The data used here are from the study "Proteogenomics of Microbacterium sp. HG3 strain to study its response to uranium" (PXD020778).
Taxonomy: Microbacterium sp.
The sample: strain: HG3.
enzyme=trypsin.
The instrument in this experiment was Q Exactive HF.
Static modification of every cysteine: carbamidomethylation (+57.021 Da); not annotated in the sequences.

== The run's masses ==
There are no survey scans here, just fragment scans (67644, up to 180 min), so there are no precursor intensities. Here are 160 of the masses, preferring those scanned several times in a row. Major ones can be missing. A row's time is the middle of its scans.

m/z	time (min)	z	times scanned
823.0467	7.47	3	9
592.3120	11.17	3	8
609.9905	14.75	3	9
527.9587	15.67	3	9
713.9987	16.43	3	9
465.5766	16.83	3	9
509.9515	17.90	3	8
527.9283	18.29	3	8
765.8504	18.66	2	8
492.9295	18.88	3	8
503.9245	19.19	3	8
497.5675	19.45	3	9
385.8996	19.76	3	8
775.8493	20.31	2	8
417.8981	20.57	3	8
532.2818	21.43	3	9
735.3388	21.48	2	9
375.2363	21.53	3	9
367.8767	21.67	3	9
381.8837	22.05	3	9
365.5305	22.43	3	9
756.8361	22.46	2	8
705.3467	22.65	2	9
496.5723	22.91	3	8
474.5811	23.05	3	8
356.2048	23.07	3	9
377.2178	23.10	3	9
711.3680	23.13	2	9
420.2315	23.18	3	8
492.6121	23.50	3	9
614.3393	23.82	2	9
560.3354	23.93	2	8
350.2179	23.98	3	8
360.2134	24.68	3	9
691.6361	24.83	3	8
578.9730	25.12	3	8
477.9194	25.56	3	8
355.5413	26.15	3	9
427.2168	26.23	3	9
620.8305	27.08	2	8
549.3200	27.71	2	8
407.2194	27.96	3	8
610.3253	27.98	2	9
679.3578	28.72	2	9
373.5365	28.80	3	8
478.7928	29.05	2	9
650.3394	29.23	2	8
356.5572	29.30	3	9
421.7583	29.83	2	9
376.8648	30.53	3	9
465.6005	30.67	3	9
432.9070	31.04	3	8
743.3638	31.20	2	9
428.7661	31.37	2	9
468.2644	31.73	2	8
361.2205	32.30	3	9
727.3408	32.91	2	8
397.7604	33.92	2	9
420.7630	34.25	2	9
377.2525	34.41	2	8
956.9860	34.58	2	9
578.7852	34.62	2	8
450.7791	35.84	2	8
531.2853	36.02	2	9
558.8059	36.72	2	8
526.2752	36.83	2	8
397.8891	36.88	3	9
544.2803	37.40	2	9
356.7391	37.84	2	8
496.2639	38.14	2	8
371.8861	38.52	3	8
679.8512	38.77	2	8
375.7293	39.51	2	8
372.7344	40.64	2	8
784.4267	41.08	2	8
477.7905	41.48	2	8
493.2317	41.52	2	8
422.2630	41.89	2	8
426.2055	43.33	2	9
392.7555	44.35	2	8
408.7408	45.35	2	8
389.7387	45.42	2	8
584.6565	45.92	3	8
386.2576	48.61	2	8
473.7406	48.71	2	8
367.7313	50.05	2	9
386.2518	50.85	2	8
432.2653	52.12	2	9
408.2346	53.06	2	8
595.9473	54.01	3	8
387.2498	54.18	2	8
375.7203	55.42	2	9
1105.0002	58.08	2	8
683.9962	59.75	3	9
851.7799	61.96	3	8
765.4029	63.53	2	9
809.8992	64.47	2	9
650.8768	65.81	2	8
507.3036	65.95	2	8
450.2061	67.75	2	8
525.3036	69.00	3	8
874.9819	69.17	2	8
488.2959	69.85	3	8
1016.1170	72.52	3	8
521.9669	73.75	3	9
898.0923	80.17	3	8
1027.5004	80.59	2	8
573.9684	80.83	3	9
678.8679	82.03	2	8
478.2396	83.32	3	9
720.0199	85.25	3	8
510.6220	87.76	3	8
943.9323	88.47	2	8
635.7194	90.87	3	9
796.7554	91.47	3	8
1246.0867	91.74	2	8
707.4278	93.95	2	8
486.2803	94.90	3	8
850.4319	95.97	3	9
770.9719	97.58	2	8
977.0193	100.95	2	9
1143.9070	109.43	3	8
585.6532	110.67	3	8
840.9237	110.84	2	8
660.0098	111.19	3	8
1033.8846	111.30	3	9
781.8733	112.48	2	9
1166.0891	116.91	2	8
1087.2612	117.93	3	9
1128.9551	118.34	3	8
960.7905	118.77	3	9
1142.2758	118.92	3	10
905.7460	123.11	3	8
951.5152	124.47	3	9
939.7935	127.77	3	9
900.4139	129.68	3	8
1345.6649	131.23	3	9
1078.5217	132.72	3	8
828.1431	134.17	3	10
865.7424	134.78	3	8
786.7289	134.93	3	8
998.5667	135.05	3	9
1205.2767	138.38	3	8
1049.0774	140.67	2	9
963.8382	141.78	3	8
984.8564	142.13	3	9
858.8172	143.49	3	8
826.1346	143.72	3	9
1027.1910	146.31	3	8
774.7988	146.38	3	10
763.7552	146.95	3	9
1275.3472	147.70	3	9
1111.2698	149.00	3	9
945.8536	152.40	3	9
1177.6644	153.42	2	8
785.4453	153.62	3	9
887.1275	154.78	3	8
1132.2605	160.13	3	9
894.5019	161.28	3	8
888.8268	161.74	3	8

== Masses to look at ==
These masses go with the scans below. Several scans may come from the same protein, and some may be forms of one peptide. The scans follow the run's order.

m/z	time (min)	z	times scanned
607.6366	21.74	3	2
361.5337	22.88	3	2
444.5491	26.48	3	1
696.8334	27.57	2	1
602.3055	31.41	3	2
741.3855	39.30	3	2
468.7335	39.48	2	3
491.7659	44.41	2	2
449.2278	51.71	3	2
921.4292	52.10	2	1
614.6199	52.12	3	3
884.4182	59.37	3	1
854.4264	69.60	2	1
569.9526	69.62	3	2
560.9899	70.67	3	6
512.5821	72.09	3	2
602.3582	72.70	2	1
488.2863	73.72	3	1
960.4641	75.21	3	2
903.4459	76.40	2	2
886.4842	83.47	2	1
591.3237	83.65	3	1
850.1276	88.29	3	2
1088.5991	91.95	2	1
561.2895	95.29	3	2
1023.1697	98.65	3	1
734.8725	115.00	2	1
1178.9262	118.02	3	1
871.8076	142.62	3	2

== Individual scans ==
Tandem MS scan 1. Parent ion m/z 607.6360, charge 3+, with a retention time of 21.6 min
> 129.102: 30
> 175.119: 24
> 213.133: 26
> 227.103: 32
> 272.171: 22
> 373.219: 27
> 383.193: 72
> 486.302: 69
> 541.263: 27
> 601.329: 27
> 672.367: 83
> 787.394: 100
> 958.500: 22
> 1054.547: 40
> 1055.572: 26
Fragment assignments:
175.119 y1 +R
272.171 y2 +P
373.219 y3 +T
486.302 y4 +L
601.329 y5 +D
672.367 y6 +A
787.394 y7 +D
1054.547 y10 +PGL
227.103 internal PE
383.193 internal PGLD
Potential peptides:
* KQHM(ox)PEPGLDADLTPR (prob. 99%)

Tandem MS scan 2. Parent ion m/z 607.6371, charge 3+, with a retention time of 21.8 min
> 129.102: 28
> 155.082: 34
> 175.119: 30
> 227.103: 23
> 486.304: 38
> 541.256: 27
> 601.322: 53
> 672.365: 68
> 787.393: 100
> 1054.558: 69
Same precursor as scan 1 and at about the same time. Shared peaks include that scan's y1, y4, y5, y6, y7 and y10.
Fragment assignments:
175.119 y1 +R
486.304 y4 +LTP
601.322 y5 +D
672.365 y6 +A
787.393 y7 +D
1054.558 y10 +PGL
541.256 b4
155.082 internal PG
227.103 internal PE
Potential peptides:
* KQHM(ox)PEPGLDADLTPR (prob. 90%)

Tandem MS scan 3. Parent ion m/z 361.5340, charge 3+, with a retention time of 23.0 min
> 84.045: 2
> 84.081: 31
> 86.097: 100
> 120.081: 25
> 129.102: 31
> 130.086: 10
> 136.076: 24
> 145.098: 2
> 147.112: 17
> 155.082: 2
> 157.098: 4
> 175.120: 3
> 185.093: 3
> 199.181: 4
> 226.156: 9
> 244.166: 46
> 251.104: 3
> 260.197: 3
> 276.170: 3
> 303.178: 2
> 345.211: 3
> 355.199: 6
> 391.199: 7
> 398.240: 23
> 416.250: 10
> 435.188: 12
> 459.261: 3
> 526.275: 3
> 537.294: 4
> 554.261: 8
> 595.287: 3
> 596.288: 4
Fragment assignments:
147.112 y1 +K
244.166 y2 +P
345.211 y3 +T
416.250 y4 +A
276.170 b2 +FK
391.199 b3 +D
554.261 b4 +Y
129.102 y1-H2O
130.086 y1-NH3
226.156 y2-H2O
398.240 y4-H2O
459.261 y8-H2O(2+)
84.081 immonium K-NH3
86.097 immonium L/I
120.081 immonium F
136.076 immonium Y
Potential peptides:
* FKDYIATPK (prob. 99%)

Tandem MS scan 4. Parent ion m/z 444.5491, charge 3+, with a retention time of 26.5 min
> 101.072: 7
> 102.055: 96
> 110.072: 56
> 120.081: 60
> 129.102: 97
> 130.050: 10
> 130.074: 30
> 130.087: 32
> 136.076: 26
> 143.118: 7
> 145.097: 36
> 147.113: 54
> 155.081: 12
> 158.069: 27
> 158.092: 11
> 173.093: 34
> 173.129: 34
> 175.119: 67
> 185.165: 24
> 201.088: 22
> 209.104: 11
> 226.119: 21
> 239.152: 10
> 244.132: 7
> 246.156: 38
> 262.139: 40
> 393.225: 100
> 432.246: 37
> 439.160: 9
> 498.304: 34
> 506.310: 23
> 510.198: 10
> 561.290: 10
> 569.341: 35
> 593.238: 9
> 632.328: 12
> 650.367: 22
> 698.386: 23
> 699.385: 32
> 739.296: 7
Fragment assignments:
175.119 y1 +R
246.156 y2 +A
393.225 y3 +F
506.310 y4 +L
650.367 y6 +GS
173.093 b2 +TA
244.132 b3 +A
739.296 b8
158.092 y1-NH3
155.081 b2-H2O
226.119 b3-H2O
593.238 b6-H2O
145.097 a2
209.104 internal AH
439.160 internal AHDD
110.072 immonium H
120.081 immonium F
Potential peptides:
* TAAHDDAGSLFAR (prob. 99%)
Apparently also in the isolation window: VRLEAEAEGLDK/3 at m/z 443.90, with y1 147.113, y2 262.139, y4 432.246, b4 498.304, y5 561.290, b5 569.341, y6 632.328, b6 698.386

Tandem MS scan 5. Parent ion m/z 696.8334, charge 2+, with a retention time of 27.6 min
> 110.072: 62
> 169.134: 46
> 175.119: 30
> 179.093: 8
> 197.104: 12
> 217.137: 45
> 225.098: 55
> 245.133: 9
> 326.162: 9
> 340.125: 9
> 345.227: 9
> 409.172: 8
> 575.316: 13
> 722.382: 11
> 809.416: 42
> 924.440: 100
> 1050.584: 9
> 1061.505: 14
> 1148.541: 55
Fragment assignments:
175.119 y1 +R
345.227 y3 +VA
575.316 y5 +TE
722.382 y6 +F
809.416 y7 +S
924.440 y8 +D
1061.505 y9 +H
1148.541 y10 +S
245.133 b2 +LM
217.137 a2
197.104 internal SH-CO
225.098 internal SH
340.125 internal SHD
110.072 immonium H
Potential peptides:
* LMSHDSFTEVAR (prob. 99%)

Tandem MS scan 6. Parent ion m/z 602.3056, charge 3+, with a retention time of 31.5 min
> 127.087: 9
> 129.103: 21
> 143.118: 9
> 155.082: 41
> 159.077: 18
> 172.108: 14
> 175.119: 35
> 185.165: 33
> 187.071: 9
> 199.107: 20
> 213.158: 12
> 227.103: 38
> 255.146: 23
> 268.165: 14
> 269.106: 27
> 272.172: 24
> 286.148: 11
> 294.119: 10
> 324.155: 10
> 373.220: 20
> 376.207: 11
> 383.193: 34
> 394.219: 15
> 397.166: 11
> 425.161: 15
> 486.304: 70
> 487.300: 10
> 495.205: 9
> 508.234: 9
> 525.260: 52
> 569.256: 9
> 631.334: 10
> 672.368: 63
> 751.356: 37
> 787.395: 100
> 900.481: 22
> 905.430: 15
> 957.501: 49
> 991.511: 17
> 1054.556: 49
Relative to scan 1, the neutral mass is about 15.99 Da lighter. The peaks in common include scan 1's y1, y2, y3, y4, y6, y7 and y10.
Fragment assignments:
175.119 y1 +R
272.172 y2 +P
373.220 y3 +T
486.304 y4 +L
672.368 y6 +AD
787.395 y7 +D
900.481 y8 +L
957.501 y9 +G
1054.556 y10 +P
394.219 b3 +KQH
525.260 b4 +M
751.356 b6 +PE
905.430 b8 +PG
255.146 y2-NH3
376.207 b3-H2O
508.234 b4-NH3
127.087 internal PG-CO
155.082 internal PG
159.077 internal DA-CO
187.071 internal DA
199.107 internal TP
227.103 internal PE
268.165 internal PGL
269.106 internal HM
324.155 internal PEP
383.193 internal PGLD
397.166 internal QHM
495.205 internal HMPE
569.256 internal PGLDAD
Potential peptides:
* KQHMPEPGLDADLTPR (prob. 99%)

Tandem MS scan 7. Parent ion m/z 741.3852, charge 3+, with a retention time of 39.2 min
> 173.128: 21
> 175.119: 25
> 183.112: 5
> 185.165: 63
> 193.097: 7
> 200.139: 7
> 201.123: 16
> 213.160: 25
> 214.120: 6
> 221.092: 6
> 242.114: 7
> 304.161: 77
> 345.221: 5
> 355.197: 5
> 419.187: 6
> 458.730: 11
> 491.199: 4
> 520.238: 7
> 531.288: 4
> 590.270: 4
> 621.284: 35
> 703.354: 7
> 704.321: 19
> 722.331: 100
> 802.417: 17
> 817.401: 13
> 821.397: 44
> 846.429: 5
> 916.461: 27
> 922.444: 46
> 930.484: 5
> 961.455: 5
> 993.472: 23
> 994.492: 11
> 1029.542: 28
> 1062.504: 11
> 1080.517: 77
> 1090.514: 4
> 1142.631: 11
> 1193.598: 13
Fragment assignments:
175.119 y1 +R
304.161 y2 +E
419.187 y3 +D
520.238 y4 +T
621.284 y5 +T
722.331 y6 +T
821.397 y7 +V
922.444 y8 +T
993.472 y9 +A
1080.517 y10 +S
1193.598 y11 +L
213.160 b2 +VL
703.354 b6
802.417 b7 +V
916.461 b8 +N
458.730 b8(2+)
1029.542 b9 +I
1142.631 b10 +L
704.321 y6-H2O
1062.504 y10-H2O
185.165 a2
173.128 internal LS-CO
183.112 internal LS-H2O
201.123 internal LS
214.120 internal VN
491.199 internal SEHH
Potential peptides:
* VLSEHHVNILSATVTTTDER (prob. 99%)

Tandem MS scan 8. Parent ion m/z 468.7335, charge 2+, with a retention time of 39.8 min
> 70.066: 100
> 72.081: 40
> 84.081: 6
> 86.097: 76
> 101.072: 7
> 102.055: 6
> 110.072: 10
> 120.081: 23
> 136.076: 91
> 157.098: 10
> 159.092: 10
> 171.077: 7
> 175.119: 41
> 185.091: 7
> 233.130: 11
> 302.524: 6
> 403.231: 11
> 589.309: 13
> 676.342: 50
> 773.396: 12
Fragment assignments:
175.119 y1 +R
403.231 y3 +VE
589.309 y4 +W
676.342 y5 +S
773.396 y6 +P
233.130 a2
157.098 internal PS-CO
185.091 internal PS
70.066 immonium P
72.081 immonium V
102.055 immonium E
136.076 immonium Y
159.092 immonium W
Potential peptides:
* YPSWVER (prob. 99%)

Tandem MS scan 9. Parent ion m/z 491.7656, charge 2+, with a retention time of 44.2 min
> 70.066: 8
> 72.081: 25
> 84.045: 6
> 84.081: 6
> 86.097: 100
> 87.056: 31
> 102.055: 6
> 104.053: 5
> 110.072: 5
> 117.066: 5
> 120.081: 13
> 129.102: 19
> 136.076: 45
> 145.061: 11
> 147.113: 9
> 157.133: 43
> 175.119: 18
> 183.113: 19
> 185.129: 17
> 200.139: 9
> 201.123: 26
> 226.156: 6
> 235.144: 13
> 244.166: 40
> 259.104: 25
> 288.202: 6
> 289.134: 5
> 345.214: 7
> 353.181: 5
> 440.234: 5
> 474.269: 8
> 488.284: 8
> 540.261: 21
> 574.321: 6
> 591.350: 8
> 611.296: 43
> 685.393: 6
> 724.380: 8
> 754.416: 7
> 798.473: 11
Fragment assignments:
147.113 y1 +K
244.166 y2 +P
345.214 y3 +T
591.350 y5 +VF
754.416 y6 +Y
129.102 y1-H2O
226.156 y2-H2O
474.269 y4-H2O
574.321 y5-NH3
102.055 a1
201.123 a2
70.066 immonium P
72.081 immonium V
84.045 immonium E-H2O
84.081 immonium K-NH3
120.081 immonium F
136.076 immonium Y
Potential peptides:
* EVYVFTPK (prob. 99%)
Apparently also in the isolation window: SGNIASFMR/2 at m/z 491.74, with b2 145.061, y1 175.119, b3 259.104, y4 540.261, y5 611.296, y6 724.380

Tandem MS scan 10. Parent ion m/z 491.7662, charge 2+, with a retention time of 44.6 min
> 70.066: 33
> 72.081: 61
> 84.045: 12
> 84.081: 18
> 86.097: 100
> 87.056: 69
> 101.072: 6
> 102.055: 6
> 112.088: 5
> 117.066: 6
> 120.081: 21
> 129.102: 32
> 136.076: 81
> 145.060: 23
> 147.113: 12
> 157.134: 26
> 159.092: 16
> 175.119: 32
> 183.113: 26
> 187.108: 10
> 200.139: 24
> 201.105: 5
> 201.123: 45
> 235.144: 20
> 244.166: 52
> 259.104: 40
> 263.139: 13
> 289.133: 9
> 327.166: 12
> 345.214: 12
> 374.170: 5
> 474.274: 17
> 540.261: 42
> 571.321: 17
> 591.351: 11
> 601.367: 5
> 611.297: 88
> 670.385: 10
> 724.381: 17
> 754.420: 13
Same precursor as scan 9 and at about the same time. The peaks in common include scan 9's y1, y2, y3, y5 and y6.
Fragment assignments:
147.113 y1 +K
244.166 y2 +P
345.214 y3 +T
591.351 y5 +VF
754.420 y6 +Y
129.102 y1-H2O
474.274 y4-H2O
374.170 b3-H2O
102.055 a1
201.123 a2
70.066 immonium P
72.081 immonium V
84.045 immonium E-H2O
84.081 immonium K-NH3
120.081 immonium F
136.076 immonium Y
Potential peptides:
* EVYVFTPK (prob. 98%)
Apparently also in the isolation window: SGNIASFMR/2 at m/z 491.74, with b2 145.060, y1 175.119, b3 259.104, y4 540.261, y5 611.297, y6 724.381

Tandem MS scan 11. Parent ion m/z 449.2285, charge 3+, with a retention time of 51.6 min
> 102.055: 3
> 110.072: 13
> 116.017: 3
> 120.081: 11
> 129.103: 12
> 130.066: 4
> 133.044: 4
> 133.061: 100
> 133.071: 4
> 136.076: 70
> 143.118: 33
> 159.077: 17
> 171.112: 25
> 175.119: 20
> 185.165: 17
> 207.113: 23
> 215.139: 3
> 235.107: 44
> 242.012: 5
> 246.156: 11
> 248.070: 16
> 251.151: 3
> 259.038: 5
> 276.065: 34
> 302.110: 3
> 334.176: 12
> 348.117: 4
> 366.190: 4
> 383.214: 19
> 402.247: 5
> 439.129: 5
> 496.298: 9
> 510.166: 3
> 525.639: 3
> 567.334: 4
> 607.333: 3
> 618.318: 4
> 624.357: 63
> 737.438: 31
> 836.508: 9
Fragment assignments:
175.119 y1 +R
246.156 y2 +A
383.214 y3 +H
496.298 y4 +I
567.334 y5 +A
624.357 y6 +G
737.438 y7 +L
836.508 y8 +V
276.065 b2 +DC
439.129 b3 +Y
510.166 b4 +A
366.190 y3-NH3
607.333 y6-NH3
248.070 a2
143.118 internal AV-CO
171.112 internal AV
207.113 internal YA-CO
235.107 internal YA
251.151 internal IH
334.176 internal YAV
110.072 immonium H
133.044 immonium C(cam)
136.076 immonium Y
Potential peptides:
* DCYAVLGAIHAR (prob. 99%)

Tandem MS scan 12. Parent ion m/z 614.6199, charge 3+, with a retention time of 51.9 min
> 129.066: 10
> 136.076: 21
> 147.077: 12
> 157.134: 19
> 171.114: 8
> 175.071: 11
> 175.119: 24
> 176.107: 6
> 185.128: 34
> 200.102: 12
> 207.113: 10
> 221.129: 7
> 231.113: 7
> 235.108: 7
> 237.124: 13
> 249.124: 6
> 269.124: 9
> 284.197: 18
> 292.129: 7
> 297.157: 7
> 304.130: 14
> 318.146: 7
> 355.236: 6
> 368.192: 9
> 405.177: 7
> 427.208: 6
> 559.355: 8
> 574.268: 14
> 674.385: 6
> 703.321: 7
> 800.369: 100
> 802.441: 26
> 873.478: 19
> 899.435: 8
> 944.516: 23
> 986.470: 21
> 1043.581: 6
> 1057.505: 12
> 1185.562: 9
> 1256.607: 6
Fragment assignments:
175.119 y1 +R
427.208 y3 +HD
574.268 y4 +F
703.321 y5 +E
800.369 y6 +P
899.435 y7 +V
986.470 y8 +S
1057.505 y9 +A
1185.562 y11 +GA
1256.607 y12 +A
175.071 b2 +SS
304.130 b3-H2O
405.177 b4-H2O
147.077 a2
129.066 internal AG
200.102 internal AGA
207.113 internal SF-CO
221.129 internal FT-CO
231.113 internal FT-H2O
235.108 internal SF
249.124 internal FT
292.129 internal YAG
136.076 immonium Y
Potential peptides:
* SSFTYAGAASVPEFHDR (prob. 99%)

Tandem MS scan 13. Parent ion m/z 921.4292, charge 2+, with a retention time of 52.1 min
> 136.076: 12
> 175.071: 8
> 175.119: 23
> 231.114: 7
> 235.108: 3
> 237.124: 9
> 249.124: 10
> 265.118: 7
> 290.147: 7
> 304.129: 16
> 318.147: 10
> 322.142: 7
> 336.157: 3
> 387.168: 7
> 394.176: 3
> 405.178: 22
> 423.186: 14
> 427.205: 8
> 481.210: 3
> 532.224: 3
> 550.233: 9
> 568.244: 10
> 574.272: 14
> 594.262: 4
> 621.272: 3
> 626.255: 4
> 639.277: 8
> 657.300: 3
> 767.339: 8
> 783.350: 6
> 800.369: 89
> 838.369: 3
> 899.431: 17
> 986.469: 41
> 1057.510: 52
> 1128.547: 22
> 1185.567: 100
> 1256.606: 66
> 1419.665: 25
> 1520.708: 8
The same neutral mass as scan 12, at another charge and at about the same time. Recurring here: that scan's y3, y4, y6, y7, y8, y9, y11 and y12.
Fragment assignments:
175.119 y1 +R
290.147 y2 +D
427.205 y3 +H
574.272 y4 +F
800.369 y6 +PE
899.431 y7 +V
986.469 y8 +S
1057.510 y9 +A
1128.547 y10 +A
1185.567 y11 +G
1256.606 y12 +A
1419.665 y13 +Y
1520.708 y14 +T
175.071 b2 +SS
322.142 b3 +F
423.186 b4 +T
783.350 y6-NH3
304.129 b3-H2O
405.178 b4-H2O
568.244 b5-H2O
639.277 b6-H2O
767.339 b8-H2O
838.369 b9-H2O
231.114 internal FT-H2O
235.108 internal SF
237.124 internal TY-CO
249.124 internal FT
265.118 internal TY
318.147 internal SFT-H2O
336.157 internal SFT
626.255 internal PEFHD
136.076 immonium Y
Potential peptides:
* SSFTYAGAASVPEFHDR (prob. 99%)

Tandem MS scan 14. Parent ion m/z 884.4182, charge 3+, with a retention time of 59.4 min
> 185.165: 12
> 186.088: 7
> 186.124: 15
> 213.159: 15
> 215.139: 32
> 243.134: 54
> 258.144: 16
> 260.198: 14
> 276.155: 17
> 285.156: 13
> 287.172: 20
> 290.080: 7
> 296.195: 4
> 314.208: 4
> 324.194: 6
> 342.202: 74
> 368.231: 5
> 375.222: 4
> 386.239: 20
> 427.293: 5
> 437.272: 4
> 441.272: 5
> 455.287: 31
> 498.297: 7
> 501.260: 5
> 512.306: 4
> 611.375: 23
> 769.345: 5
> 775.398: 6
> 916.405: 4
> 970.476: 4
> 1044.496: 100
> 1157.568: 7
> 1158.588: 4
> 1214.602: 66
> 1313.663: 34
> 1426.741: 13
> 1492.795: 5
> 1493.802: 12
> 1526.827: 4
Fragment assignments:
260.198 y2 +LK
375.222 y3 +D
287.172 b3 +TGK
386.239 b4 +V
501.260 b5 +D
368.231 b4-H2O
Potential peptides:
* TGKVDEDGILTCSM(ox)HDWKWDLK via the M+1 peak (prob. 55%)

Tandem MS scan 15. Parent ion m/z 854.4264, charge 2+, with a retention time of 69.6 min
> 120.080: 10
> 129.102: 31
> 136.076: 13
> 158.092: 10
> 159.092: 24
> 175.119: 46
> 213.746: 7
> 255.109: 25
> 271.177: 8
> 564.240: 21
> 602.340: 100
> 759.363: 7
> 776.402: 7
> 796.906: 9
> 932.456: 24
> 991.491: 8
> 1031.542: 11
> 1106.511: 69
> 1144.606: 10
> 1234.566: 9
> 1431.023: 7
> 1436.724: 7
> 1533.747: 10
Fragment assignments:
175.119 y1 +R
602.340 y5
932.456 y9
1031.542 y10 +V
1144.606 y11 +L
1436.724 y13 +YE
796.906 y14(2+) +R
564.240 b4
776.402 b6 +LV
991.491 b9 +SAG
1106.511 b10 +D
1234.566 b12 +AG
1533.747 b14 +WL
158.092 y1-NH3
271.177 y2-NH3
255.109 b2-NH3
759.363 b6-NH3
136.076 immonium Y
159.092 immonium W
Potential peptides:
* DRYELVSAGDAGWLR (prob. 99%)

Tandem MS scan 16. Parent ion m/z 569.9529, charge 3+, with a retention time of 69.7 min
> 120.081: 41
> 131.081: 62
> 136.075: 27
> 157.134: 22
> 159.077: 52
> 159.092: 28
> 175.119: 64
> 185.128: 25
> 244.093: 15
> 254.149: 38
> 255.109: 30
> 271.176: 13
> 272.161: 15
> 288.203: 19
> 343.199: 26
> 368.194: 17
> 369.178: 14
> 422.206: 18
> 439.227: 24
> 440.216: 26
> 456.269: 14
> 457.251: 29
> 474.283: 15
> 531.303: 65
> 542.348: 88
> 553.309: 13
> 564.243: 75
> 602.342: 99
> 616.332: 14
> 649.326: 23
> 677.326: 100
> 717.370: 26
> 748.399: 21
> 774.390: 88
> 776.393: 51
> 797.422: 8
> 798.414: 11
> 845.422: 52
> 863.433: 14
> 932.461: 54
The same neutral mass as scan 15, in a different charge state and at about the same time. The peaks in common include that scan's b4, b6, y1, y5 and y9.
Fragment assignments:
175.119 y1 +R
288.203 y2 +L
474.283 y3 +W
531.303 y4 +G
602.342 y5 +A
717.370 y6 +D
774.390 y7 +G
845.422 y8 +A
932.461 y9 +S
564.243 b4
677.326 b5 +L
776.393 b6 +V
863.433 b7 +S
271.176 y2-NH3
456.269 y3-H2O
457.251 y3-NH3
255.109 b2-NH3
649.326 a5
748.399 a6
131.081 internal SA-CO
159.077 internal SA
244.093 internal AGD
136.075 immonium Y
159.092 immonium W
Potential peptides:
* DRYELVSAGDAGWLR (prob. 99%)

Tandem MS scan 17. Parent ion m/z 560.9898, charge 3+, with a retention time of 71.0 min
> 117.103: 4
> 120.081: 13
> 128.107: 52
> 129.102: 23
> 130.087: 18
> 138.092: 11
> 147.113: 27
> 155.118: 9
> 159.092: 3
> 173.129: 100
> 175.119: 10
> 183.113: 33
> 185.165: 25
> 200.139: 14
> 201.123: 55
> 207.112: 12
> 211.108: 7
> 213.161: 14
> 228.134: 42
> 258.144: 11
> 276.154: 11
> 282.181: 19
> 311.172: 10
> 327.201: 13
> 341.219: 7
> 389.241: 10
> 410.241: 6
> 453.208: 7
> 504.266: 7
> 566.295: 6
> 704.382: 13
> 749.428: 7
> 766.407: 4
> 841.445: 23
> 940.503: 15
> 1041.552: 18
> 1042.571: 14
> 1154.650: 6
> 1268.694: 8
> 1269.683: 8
Fragment assignments:
147.113 y1 +K
276.154 y2 +E
389.241 y3 +I
504.266 y4 +D
704.382 y6 +SI
841.445 y7 +H
940.503 y8 +V
1041.552 y9 +T
1154.650 y10 +L
1268.694 y11 +N
201.123 b2 +VT
129.102 y1-H2O
130.087 y1-NH3
258.144 y2-H2O
183.113 b2-H2O
282.181 b3-H2O
173.129 a2
185.165 internal VL-CO
200.139 internal LN-CO
213.161 internal VL
228.134 internal LN
327.201 internal VLN
341.219 internal LNL
453.208 internal HSID
Potential peptides:
* VTVLNLTVHSIDIEK (prob. 99%)

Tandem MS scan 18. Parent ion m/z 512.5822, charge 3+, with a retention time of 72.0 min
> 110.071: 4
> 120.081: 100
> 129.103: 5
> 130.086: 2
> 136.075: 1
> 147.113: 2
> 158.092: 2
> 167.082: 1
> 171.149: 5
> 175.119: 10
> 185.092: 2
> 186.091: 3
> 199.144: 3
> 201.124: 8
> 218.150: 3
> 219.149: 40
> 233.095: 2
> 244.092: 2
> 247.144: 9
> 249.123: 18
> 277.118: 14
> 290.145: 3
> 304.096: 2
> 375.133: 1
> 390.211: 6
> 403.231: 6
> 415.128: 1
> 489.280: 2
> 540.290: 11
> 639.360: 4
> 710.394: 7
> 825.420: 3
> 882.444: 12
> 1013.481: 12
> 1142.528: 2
Fragment assignments:
175.119 y1 +R
290.145 y2 +D
403.231 y3 +L
540.290 y4 +H
639.360 y5 +V
710.394 y6 +A
825.420 y7 +D
882.444 y8 +G
1013.481 y9 +M
1142.528 y10 +E
247.144 b2 +FV
158.092 y1-NH3
219.149 a2
244.092 internal GDA
249.123 internal FE-CO
277.118 internal FE
304.096 internal MGD
375.133 internal MGDA
110.071 immonium H
120.081 immonium F
Potential peptides:
* FVFEMGDAVHLDR (prob. 99%)

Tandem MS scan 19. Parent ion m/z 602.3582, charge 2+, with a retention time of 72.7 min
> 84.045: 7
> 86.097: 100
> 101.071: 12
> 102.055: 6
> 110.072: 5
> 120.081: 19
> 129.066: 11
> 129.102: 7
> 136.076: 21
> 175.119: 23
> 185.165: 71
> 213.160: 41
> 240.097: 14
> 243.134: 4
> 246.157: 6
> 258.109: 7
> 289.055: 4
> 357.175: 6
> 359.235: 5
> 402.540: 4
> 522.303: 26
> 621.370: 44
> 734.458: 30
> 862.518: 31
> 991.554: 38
Fragment assignments:
175.119 y1 +R
246.157 y2 +A
359.235 y3 +L
522.303 y4 +Y
621.370 y5 +V
734.458 y6 +I
862.518 y7 +Q
991.554 y8 +E
213.160 b2 +VL
185.165 a2
240.097 internal EQ-H2O
243.134 internal LE
258.109 internal EQ
84.045 immonium E-H2O
86.097 immonium L/I
101.071 immonium Q
102.055 immonium E
136.076 immonium Y
Potential peptides:
* VLEQIVYLAR (prob. 99%)

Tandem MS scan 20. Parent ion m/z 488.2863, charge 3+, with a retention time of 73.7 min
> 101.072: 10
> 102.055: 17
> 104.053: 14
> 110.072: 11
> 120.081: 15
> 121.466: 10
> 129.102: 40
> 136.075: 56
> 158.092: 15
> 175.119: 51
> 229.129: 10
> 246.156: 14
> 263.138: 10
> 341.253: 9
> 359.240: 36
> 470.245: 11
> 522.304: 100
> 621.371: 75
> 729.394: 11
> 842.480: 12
Compared with scan 19, this peptide measures about 259.14 Da heavier. The peaks in common include that scan's y1, y2, y3, y4 and y5.
Fragment assignments:
175.119 y1 +R
246.156 y2 +A
359.240 y3 +L
522.304 y4 +Y
621.371 y5 +V
729.394 b6
842.480 b7 +I
158.092 y1-NH3
229.129 y2-NH3
263.138 internal VY
341.253 internal KVL
101.072 immonium Q
102.055 immonium E
104.053 immonium M
136.075 immonium Y
Potential peptides:
* MKVLEQIVYLAR (prob. 95%)

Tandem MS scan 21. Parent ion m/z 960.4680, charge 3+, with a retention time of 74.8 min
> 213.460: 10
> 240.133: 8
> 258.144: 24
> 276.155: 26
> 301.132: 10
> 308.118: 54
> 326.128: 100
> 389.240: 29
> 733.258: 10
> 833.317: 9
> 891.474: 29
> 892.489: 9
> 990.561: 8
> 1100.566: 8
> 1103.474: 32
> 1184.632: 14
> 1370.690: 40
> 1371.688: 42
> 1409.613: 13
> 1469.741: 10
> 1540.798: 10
Fragment assignments:
276.155 y2 +EK
389.240 y3 +L
891.474 y8
990.561 y9 +V
1184.632 y11 +GH
1370.690 y13 +GE
1469.741 y14 +V
1540.798 y15 +A
326.128 b3 +GMH
733.258 b6 +YED
1103.474 b10
258.144 y2-H2O
308.118 b3-H2O
301.132 internal HY
1371.688 y13 isotope
Potential peptides:
* GMHYEDVSALYAAVGEGHVSTQSVLEK via the M+2 peak (prob. 90%)

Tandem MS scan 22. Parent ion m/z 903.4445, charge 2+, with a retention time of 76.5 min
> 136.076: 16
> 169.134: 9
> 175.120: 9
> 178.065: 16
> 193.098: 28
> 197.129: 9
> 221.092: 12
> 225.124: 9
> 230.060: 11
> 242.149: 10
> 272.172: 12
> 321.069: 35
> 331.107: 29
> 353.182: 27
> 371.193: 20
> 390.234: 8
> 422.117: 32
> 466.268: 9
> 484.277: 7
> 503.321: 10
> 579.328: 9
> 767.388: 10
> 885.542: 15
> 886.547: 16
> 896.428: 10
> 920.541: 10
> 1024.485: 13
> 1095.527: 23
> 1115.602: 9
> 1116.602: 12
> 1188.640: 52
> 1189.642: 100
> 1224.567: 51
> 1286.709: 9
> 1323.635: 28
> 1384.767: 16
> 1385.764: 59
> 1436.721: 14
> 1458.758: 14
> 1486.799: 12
Fragment assignments:
175.120 y1 +R
579.328 y5
1188.640 y11
1384.767 y13 +PV
321.069 b2 +CC
422.117 b3 +T
Potential peptides:
* CCTPVPGDQIVGFVTR (prob. 90%)

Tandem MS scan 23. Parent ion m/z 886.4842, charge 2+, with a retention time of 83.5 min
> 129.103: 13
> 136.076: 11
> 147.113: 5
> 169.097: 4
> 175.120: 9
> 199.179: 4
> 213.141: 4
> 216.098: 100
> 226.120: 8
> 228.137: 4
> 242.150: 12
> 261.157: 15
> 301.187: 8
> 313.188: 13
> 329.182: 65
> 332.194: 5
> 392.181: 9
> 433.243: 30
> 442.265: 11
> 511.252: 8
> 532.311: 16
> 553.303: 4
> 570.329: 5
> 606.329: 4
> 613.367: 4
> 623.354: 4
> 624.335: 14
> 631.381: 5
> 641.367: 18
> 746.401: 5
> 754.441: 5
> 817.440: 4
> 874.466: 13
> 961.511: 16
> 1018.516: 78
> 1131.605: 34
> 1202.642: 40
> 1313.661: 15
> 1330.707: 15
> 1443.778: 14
Fragment assignments:
147.113 y1 +K
261.157 y2 +N
332.194 y3 +A
433.243 y4 +T
532.311 y5 +V
631.381 y6 +V
746.401 y7 +D
817.440 y8 +A
874.466 y9 +G
961.511 y10 +S
1018.516 y11 +G
1131.605 y12 +I
1202.642 y13 +A
1330.707 y14 +Q
1443.778 y15 +L
216.098 b2 +TN
329.182 b3 +I
442.265 b4 +L
570.329 b5 +Q
641.367 b6 +A
754.441 b7 +I
129.103 y1-H2O
613.367 y6-H2O
1313.661 y14-NH3
553.303 b5-NH3
623.354 b6-H2O
624.335 b6-NH3
301.187 a3
228.137 internal NI
242.150 internal LQ
313.188 internal LQA
Potential peptides:
* TNILQAIGSGADVVTANK (prob. 99%)

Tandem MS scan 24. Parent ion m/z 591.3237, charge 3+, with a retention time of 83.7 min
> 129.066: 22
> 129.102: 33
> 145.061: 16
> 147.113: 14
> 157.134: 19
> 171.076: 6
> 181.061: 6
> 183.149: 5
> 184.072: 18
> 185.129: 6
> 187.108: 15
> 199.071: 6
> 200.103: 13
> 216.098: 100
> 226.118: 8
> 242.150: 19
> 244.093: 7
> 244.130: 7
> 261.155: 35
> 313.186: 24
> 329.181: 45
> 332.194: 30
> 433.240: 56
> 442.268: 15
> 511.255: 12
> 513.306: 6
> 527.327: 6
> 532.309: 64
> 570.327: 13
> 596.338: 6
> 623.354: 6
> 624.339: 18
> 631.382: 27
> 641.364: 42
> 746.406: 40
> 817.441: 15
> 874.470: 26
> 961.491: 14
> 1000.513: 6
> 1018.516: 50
Same neutral mass as scan 23, in a different charge state and at about the same time. The peaks in common include that scan's y4, y5, y6, y7, y8, y9, y10 and y11.
Fragment assignments:
147.113 y1 +K
261.155 y2 +N
332.194 y3 +A
433.240 y4 +T
532.309 y5 +V
631.382 y6 +V
746.406 y7 +D
817.441 y8 +A
874.470 y9 +G
961.491 y10 +S
1018.516 y11 +G
216.098 b2 +TN
329.181 b3 +I
442.268 b4 +L
570.327 b5 +Q
641.364 b6 +A
129.102 y1-H2O
244.130 y2-NH3
1000.513 y11-H2O
199.071 b2-NH3
623.354 b6-H2O
624.339 b6-NH3
129.066 internal GA
145.061 internal GS
157.134 internal AI-CO
185.129 internal AI
200.103 internal QA
242.150 internal LQ
244.093 internal GAD
313.186 internal LQA
Potential peptides:
* TNILQAIGSGADVVTANK (prob. 99%)

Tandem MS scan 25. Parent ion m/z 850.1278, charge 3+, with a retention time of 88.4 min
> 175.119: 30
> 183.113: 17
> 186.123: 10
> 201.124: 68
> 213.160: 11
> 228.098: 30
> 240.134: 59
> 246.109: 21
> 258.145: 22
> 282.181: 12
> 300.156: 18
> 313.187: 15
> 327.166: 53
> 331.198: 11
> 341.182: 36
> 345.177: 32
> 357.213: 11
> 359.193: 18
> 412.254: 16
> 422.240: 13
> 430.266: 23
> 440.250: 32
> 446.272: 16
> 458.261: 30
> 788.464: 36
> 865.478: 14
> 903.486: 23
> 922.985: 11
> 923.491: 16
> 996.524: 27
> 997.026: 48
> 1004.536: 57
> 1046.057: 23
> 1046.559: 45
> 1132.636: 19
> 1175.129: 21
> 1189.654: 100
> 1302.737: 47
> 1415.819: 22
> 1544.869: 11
Fragment assignments:
175.119 y1 +R
446.272 y4 +SAI
788.464 y7 +TQL
903.486 y8 +D
1004.536 y9 +T
1132.636 y10 +K
1189.654 y11 +G
1302.737 y12 +L
1415.819 y13 +L
1544.869 y14 +E
865.478 y16(2+) +GQ
922.985 y17(2+) +D
996.524 y18(2+) +F
1046.057 y19(2+) +V
201.124 b2 +VT
258.145 b3 +G
345.177 b4 +S
458.261 b5 +I
183.113 b2-H2O
240.134 b3-H2O
327.166 b4-H2O
440.250 b5-H2O
430.266 a5
186.123 internal GK
213.160 internal IV
228.098 internal TGS-H2O
246.109 internal TGS
357.213 internal GSIV
359.193 internal TGSI
923.491 y17(2+) isotope
997.026 y18(2+) isotope
1046.559 y19(2+) isotope
Potential peptides:
* VTGSIVFDGQELLGKTDTQLSAIR (prob. 99%)

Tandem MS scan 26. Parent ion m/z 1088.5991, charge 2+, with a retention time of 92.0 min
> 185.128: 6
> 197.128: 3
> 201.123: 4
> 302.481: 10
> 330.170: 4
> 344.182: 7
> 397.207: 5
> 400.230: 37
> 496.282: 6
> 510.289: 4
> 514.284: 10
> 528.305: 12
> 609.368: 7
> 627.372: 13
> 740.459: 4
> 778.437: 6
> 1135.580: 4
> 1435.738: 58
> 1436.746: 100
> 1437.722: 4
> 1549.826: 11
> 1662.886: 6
Fragment assignments:
400.230 y4
778.437 y8
1135.580 y11 +Q(deam)ID
1436.746 y14 +PGF
1549.826 y15 +L
1662.886 y16 +L
185.128 b2 +AL
514.284 b5 +VTE
627.372 b6 +L
740.459 b7 +L
496.282 b5-H2O
609.368 b6-H2O
197.128 internal VP
201.123 internal VT
344.182 internal TEL
Potential peptides:
* ALVTELLPGFQ(deam)IDAAHVPAGR (prob. 75%)
* ALVTELLPGFQIDAAHVPAGR via the M+1 peak (prob. 10%)

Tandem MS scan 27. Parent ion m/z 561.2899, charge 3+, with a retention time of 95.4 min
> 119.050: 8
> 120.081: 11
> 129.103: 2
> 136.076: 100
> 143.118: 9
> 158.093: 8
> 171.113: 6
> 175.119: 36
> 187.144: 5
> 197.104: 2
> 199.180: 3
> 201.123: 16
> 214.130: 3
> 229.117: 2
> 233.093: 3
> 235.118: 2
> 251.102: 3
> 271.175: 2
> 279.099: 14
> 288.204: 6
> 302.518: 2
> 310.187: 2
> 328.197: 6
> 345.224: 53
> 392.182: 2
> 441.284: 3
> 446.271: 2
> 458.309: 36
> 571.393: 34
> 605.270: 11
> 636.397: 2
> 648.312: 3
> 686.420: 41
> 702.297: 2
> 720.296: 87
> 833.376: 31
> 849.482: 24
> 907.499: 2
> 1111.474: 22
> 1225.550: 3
Fragment assignments:
175.119 y1 +R
288.204 y2 +I
345.224 y3 +G
458.309 y4 +I
571.393 y5 +L
686.420 y6 +D
849.482 y7 +Y
214.130 b2 +GR
605.270 b5 +EFD
720.296 b6 +D
833.376 b7 +I
1111.474 b9 +YD
158.093 y1-NH3
271.175 y2-NH3
328.197 y3-NH3
441.284 y4-NH3
197.104 b2-NH3
143.118 internal IG-CO
171.113 internal IG
201.123 internal DI-CO
229.117 internal DI
251.102 internal YD-CO
279.099 internal YD
392.182 internal DIY
120.081 immonium F
136.076 immonium Y
Potential peptides:
* GREFDDIYDLIGIR (prob. 99%)

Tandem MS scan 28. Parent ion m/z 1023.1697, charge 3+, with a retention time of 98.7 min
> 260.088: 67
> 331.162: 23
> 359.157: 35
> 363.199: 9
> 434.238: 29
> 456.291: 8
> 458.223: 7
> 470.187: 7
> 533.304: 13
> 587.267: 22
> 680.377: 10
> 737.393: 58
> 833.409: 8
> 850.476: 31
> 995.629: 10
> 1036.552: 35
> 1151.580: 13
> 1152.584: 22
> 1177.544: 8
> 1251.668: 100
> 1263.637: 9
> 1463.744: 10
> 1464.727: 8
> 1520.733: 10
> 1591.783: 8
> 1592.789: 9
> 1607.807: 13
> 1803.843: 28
Fragment assignments:
363.199 y3 +STR
434.238 y4 +A
533.304 y5 +V
680.377 y6 +F
737.393 y7 +G
850.476 y8 +L
1036.552 y9 +W
1151.580 y10 +D
1463.744 y13 +PSQ
1520.733 y14 +G
1591.783 y15 +A
1803.843 y17 +PD
260.088 b3 +SGD
359.157 b4 +V
458.223 b5 +V
587.267 b6 +E
833.409 b8 +VF
1263.637 b12
331.162 a4
1152.584 y10 isotope
1592.789 y15 isotope
Potential peptides:
* SGDVVEVFTSKNPDAGPSQDWLGFVASTR via the M+1 peak (prob. 98%)

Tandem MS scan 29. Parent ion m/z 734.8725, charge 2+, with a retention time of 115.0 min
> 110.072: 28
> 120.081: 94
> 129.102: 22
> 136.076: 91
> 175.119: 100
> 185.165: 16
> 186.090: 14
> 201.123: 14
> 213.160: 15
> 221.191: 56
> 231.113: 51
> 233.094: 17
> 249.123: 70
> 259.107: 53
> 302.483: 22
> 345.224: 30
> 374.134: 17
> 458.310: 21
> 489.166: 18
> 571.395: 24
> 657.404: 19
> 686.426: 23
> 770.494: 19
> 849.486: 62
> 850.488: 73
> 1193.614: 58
Relative to scan 27, this peptide measures about 213.12 Da lighter. Recurring here: that scan's y1, y3, y4, y5, y6 and y7.
Fragment assignments:
175.119 y1 +R
345.224 y3 +GI
458.310 y4 +I
571.395 y5 +L
686.426 y6 +D
849.486 y7 +Y
259.107 b2-H2O
374.134 b3-H2O
489.166 b4-H2O
249.123 a2
120.081 immonium F
136.076 immonium Y
Potential peptides:
* EFDDIYDLIGIR (prob. 99%)

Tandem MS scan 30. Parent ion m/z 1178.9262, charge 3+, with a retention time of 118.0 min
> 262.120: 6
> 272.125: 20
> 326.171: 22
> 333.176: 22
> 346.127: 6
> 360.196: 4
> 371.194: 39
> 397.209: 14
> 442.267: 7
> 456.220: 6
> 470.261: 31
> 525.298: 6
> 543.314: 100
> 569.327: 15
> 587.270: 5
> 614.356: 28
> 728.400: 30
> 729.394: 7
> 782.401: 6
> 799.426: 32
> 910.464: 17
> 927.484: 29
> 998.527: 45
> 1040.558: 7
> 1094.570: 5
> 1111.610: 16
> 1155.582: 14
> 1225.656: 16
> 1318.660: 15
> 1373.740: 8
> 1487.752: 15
Fragment assignments:
333.176 y3 +DAK
543.314 y5 +PL
614.356 y6 +A
728.400 y7 +N
998.527 y10 +AQA
1111.610 y11 +I
1225.656 y12 +N
1487.752 y14 +DF
371.194 b4
470.261 b5 +V
569.327 b6 +V
799.426 b8 +TE
927.484 b9 +Q
1040.558 b10 +I
1155.582 b11 +D
1318.660 b12 +Y
525.298 y5-H2O
782.401 y8-NH3
1094.570 y11-NH3
910.464 b9-NH3
442.267 a5
262.120 internal FN
272.125 internal VDG
326.171 internal PLD
346.127 internal SEE
397.209 internal APLD
Potential peptides:
* VVDGVVTEQIDYLTASEEVDFNIAQANAPLDAK (prob. 99%)

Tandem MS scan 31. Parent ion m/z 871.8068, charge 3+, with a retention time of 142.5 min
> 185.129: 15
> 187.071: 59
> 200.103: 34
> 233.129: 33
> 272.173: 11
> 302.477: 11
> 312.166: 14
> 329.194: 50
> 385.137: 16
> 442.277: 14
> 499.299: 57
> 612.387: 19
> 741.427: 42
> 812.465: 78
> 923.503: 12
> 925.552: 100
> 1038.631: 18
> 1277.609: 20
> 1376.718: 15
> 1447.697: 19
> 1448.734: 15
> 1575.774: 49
Fragment assignments:
272.173 y2 +PR
329.194 y3 +G
442.277 y4 +L
499.299 y5 +G
612.387 y6 +L
741.427 y7 +E
812.465 y8 +A
925.552 y9 +L
1038.631 y10 +I
385.137 b4
1277.609 b12
1575.774 b15 +VAQ
312.166 y3-NH3
185.129 internal LA
187.071 internal GE
200.103 internal AQ
Potential peptides:
* (pyro)-QSGEPYITHPLAVAQILAELGLGPR (prob. 99%)

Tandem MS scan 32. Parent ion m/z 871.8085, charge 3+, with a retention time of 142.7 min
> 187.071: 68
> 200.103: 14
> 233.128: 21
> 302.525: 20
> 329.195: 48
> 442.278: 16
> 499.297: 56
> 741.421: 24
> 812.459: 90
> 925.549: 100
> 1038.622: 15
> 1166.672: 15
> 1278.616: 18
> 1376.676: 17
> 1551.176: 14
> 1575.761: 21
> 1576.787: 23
Same precursor as scan 31 and at about the same time. Recurring here: that scan's b15, y3, y4, y5, y7, y8, y9 and y10.
Fragment assignments:
329.195 y3 +GPR
442.278 y4 +L
499.297 y5 +G
741.421 y7 +EL
812.459 y8 +A
925.549 y9 +L
1038.622 y10 +I
1166.672 y11 +Q
1376.676 b13
1575.761 b15 +AQ
187.071 internal GE
200.103 internal AQ
Potential peptides:
* (pyro)-QSGEPYITHPLAVAQILAELGLGPR (prob. 90%)

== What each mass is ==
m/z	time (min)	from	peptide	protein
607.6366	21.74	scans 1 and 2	KQHM(ox)PEPGLDADLTPR	-
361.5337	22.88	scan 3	FKDYIATPK	Bifunctional (P)ppGpp synthetase/guanosine-3',5'-bis(Diphosphate) 3'-pyrophosphohydrolase (A0ACD4BAH1)
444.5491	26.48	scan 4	TAAHDDAGSLFAR	-
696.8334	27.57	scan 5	LMSHDSFTEVAR	Bifunctional (P)ppGpp synthetase/guanosine-3',5'-bis(Diphosphate) 3'-pyrophosphohydrolase (A0ACD4BAH1)
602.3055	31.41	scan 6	KQHMPEPGLDADLTPR	-
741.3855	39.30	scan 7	VLSEHHVNILSATVTTTDER	Bifunctional (P)ppGpp synthetase/guanosine-3',5'-bis(Diphosphate) 3'-pyrophosphohydrolase (A0ACD4BAH1)
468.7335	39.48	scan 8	YPSWVER	-
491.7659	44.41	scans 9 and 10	EVYVFTPK	Bifunctional (P)ppGpp synthetase/guanosine-3',5'-bis(Diphosphate) 3'-pyrophosphohydrolase (A0ACD4BAH1)
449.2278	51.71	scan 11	DCYAVLGAIHAR	Bifunctional (P)ppGpp synthetase/guanosine-3',5'-bis(Diphosphate) 3'-pyrophosphohydrolase (A0ACD4BAH1)
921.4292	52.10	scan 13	SSFTYAGAASVPEFHDR	-
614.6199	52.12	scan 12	SSFTYAGAASVPEFHDR	-
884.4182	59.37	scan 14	TGKVDEDGILTCSM(ox)HDWKWDLK via the M+1 peak (uncertain)	-
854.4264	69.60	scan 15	DRYELVSAGDAGWLR	ATP-binding cassette domain-containing protein (A0AAD3X5W7)
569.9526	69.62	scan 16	DRYELVSAGDAGWLR	ATP-binding cassette domain-containing protein (A0AAD3X5W7)
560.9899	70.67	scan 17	VTVLNLTVHSIDIEK	-
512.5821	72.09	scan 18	FVFEMGDAVHLDR	Bifunctional (P)ppGpp synthetase/guanosine-3',5'-bis(Diphosphate) 3'-pyrophosphohydrolase (A0ACD4BAH1)
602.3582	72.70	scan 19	VLEQIVYLAR	ATP-binding cassette domain-containing protein (A0AAD3X5W7)
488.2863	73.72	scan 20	MKVLEQIVYLAR	ATP-binding cassette domain-containing protein (A0AAD3X5W7)
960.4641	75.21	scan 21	GMHYEDVSALYAAVGEGHVSTQSVLEK via the M+2 peak	Bifunctional (P)ppGpp synthetase/guanosine-3',5'-bis(Diphosphate) 3'-pyrophosphohydrolase (A0ACD4BAH1)
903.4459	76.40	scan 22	CCTPVPGDQIVGFVTR	Bifunctional (P)ppGpp synthetase/guanosine-3',5'-bis(Diphosphate) 3'-pyrophosphohydrolase (A0ACD4BAH1)
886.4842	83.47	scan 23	TNILQAIGSGADVVTANK	-
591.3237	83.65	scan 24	TNILQAIGSGADVVTANK	-
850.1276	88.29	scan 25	VTGSIVFDGQELLGKTDTQLSAIR	-
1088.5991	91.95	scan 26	ALVTELLPGFQ(deam)IDAAHVPAGR (uncertain)	-
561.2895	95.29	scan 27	GREFDDIYDLIGIR	Bifunctional (P)ppGpp synthetase/guanosine-3',5'-bis(Diphosphate) 3'-pyrophosphohydrolase (A0ACD4BAH1)
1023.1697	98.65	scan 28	SGDVVEVFTSKNPDAGPSQDWLGFVASTR via the M+1 peak	Bifunctional (P)ppGpp synthetase/guanosine-3',5'-bis(Diphosphate) 3'-pyrophosphohydrolase (A0ACD4BAH1)
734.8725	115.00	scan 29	EFDDIYDLIGIR	Bifunctional (P)ppGpp synthetase/guanosine-3',5'-bis(Diphosphate) 3'-pyrophosphohydrolase (A0ACD4BAH1)
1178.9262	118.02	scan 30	VVDGVVTEQIDYLTASEEVDFNIAQANAPLDAK	-
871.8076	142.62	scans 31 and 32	(pyro)-QSGEPYITHPLAVAQILAELGLGPR	Bifunctional (P)ppGpp synthetase/guanosine-3',5'-bis(Diphosphate) 3'-pyrophosphohydrolase (A0ACD4BAH1)

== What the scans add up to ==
- Scans 3, 5, 7, 9, 10, 11, 18, 21, 22, 27, 28, 29, 31 and 32: 12 peptides of Bifunctional (P)ppGpp synthetase/guanosine-3',5'-bis(Diphosphate) 3'-pyrophosphohydrolase (NMQ05_08710, A0ACD4BAH1, Microbacterium maritypicum). These scans cover residues 66-90, 275-288, 296-307, 315-323, 415-422, 467-495, 534-572, 620-635, 693-712 and 718-730 of its 750 residues.
- Scans 15, 16, 19 and 20: 3 peptides of ATP-binding cassette domain-containing protein (F6W70_01015, A0AAD3X5W7, Microbacterium maritypicum). These scans cover residues 86-97 and 223-237 of its 294 residues.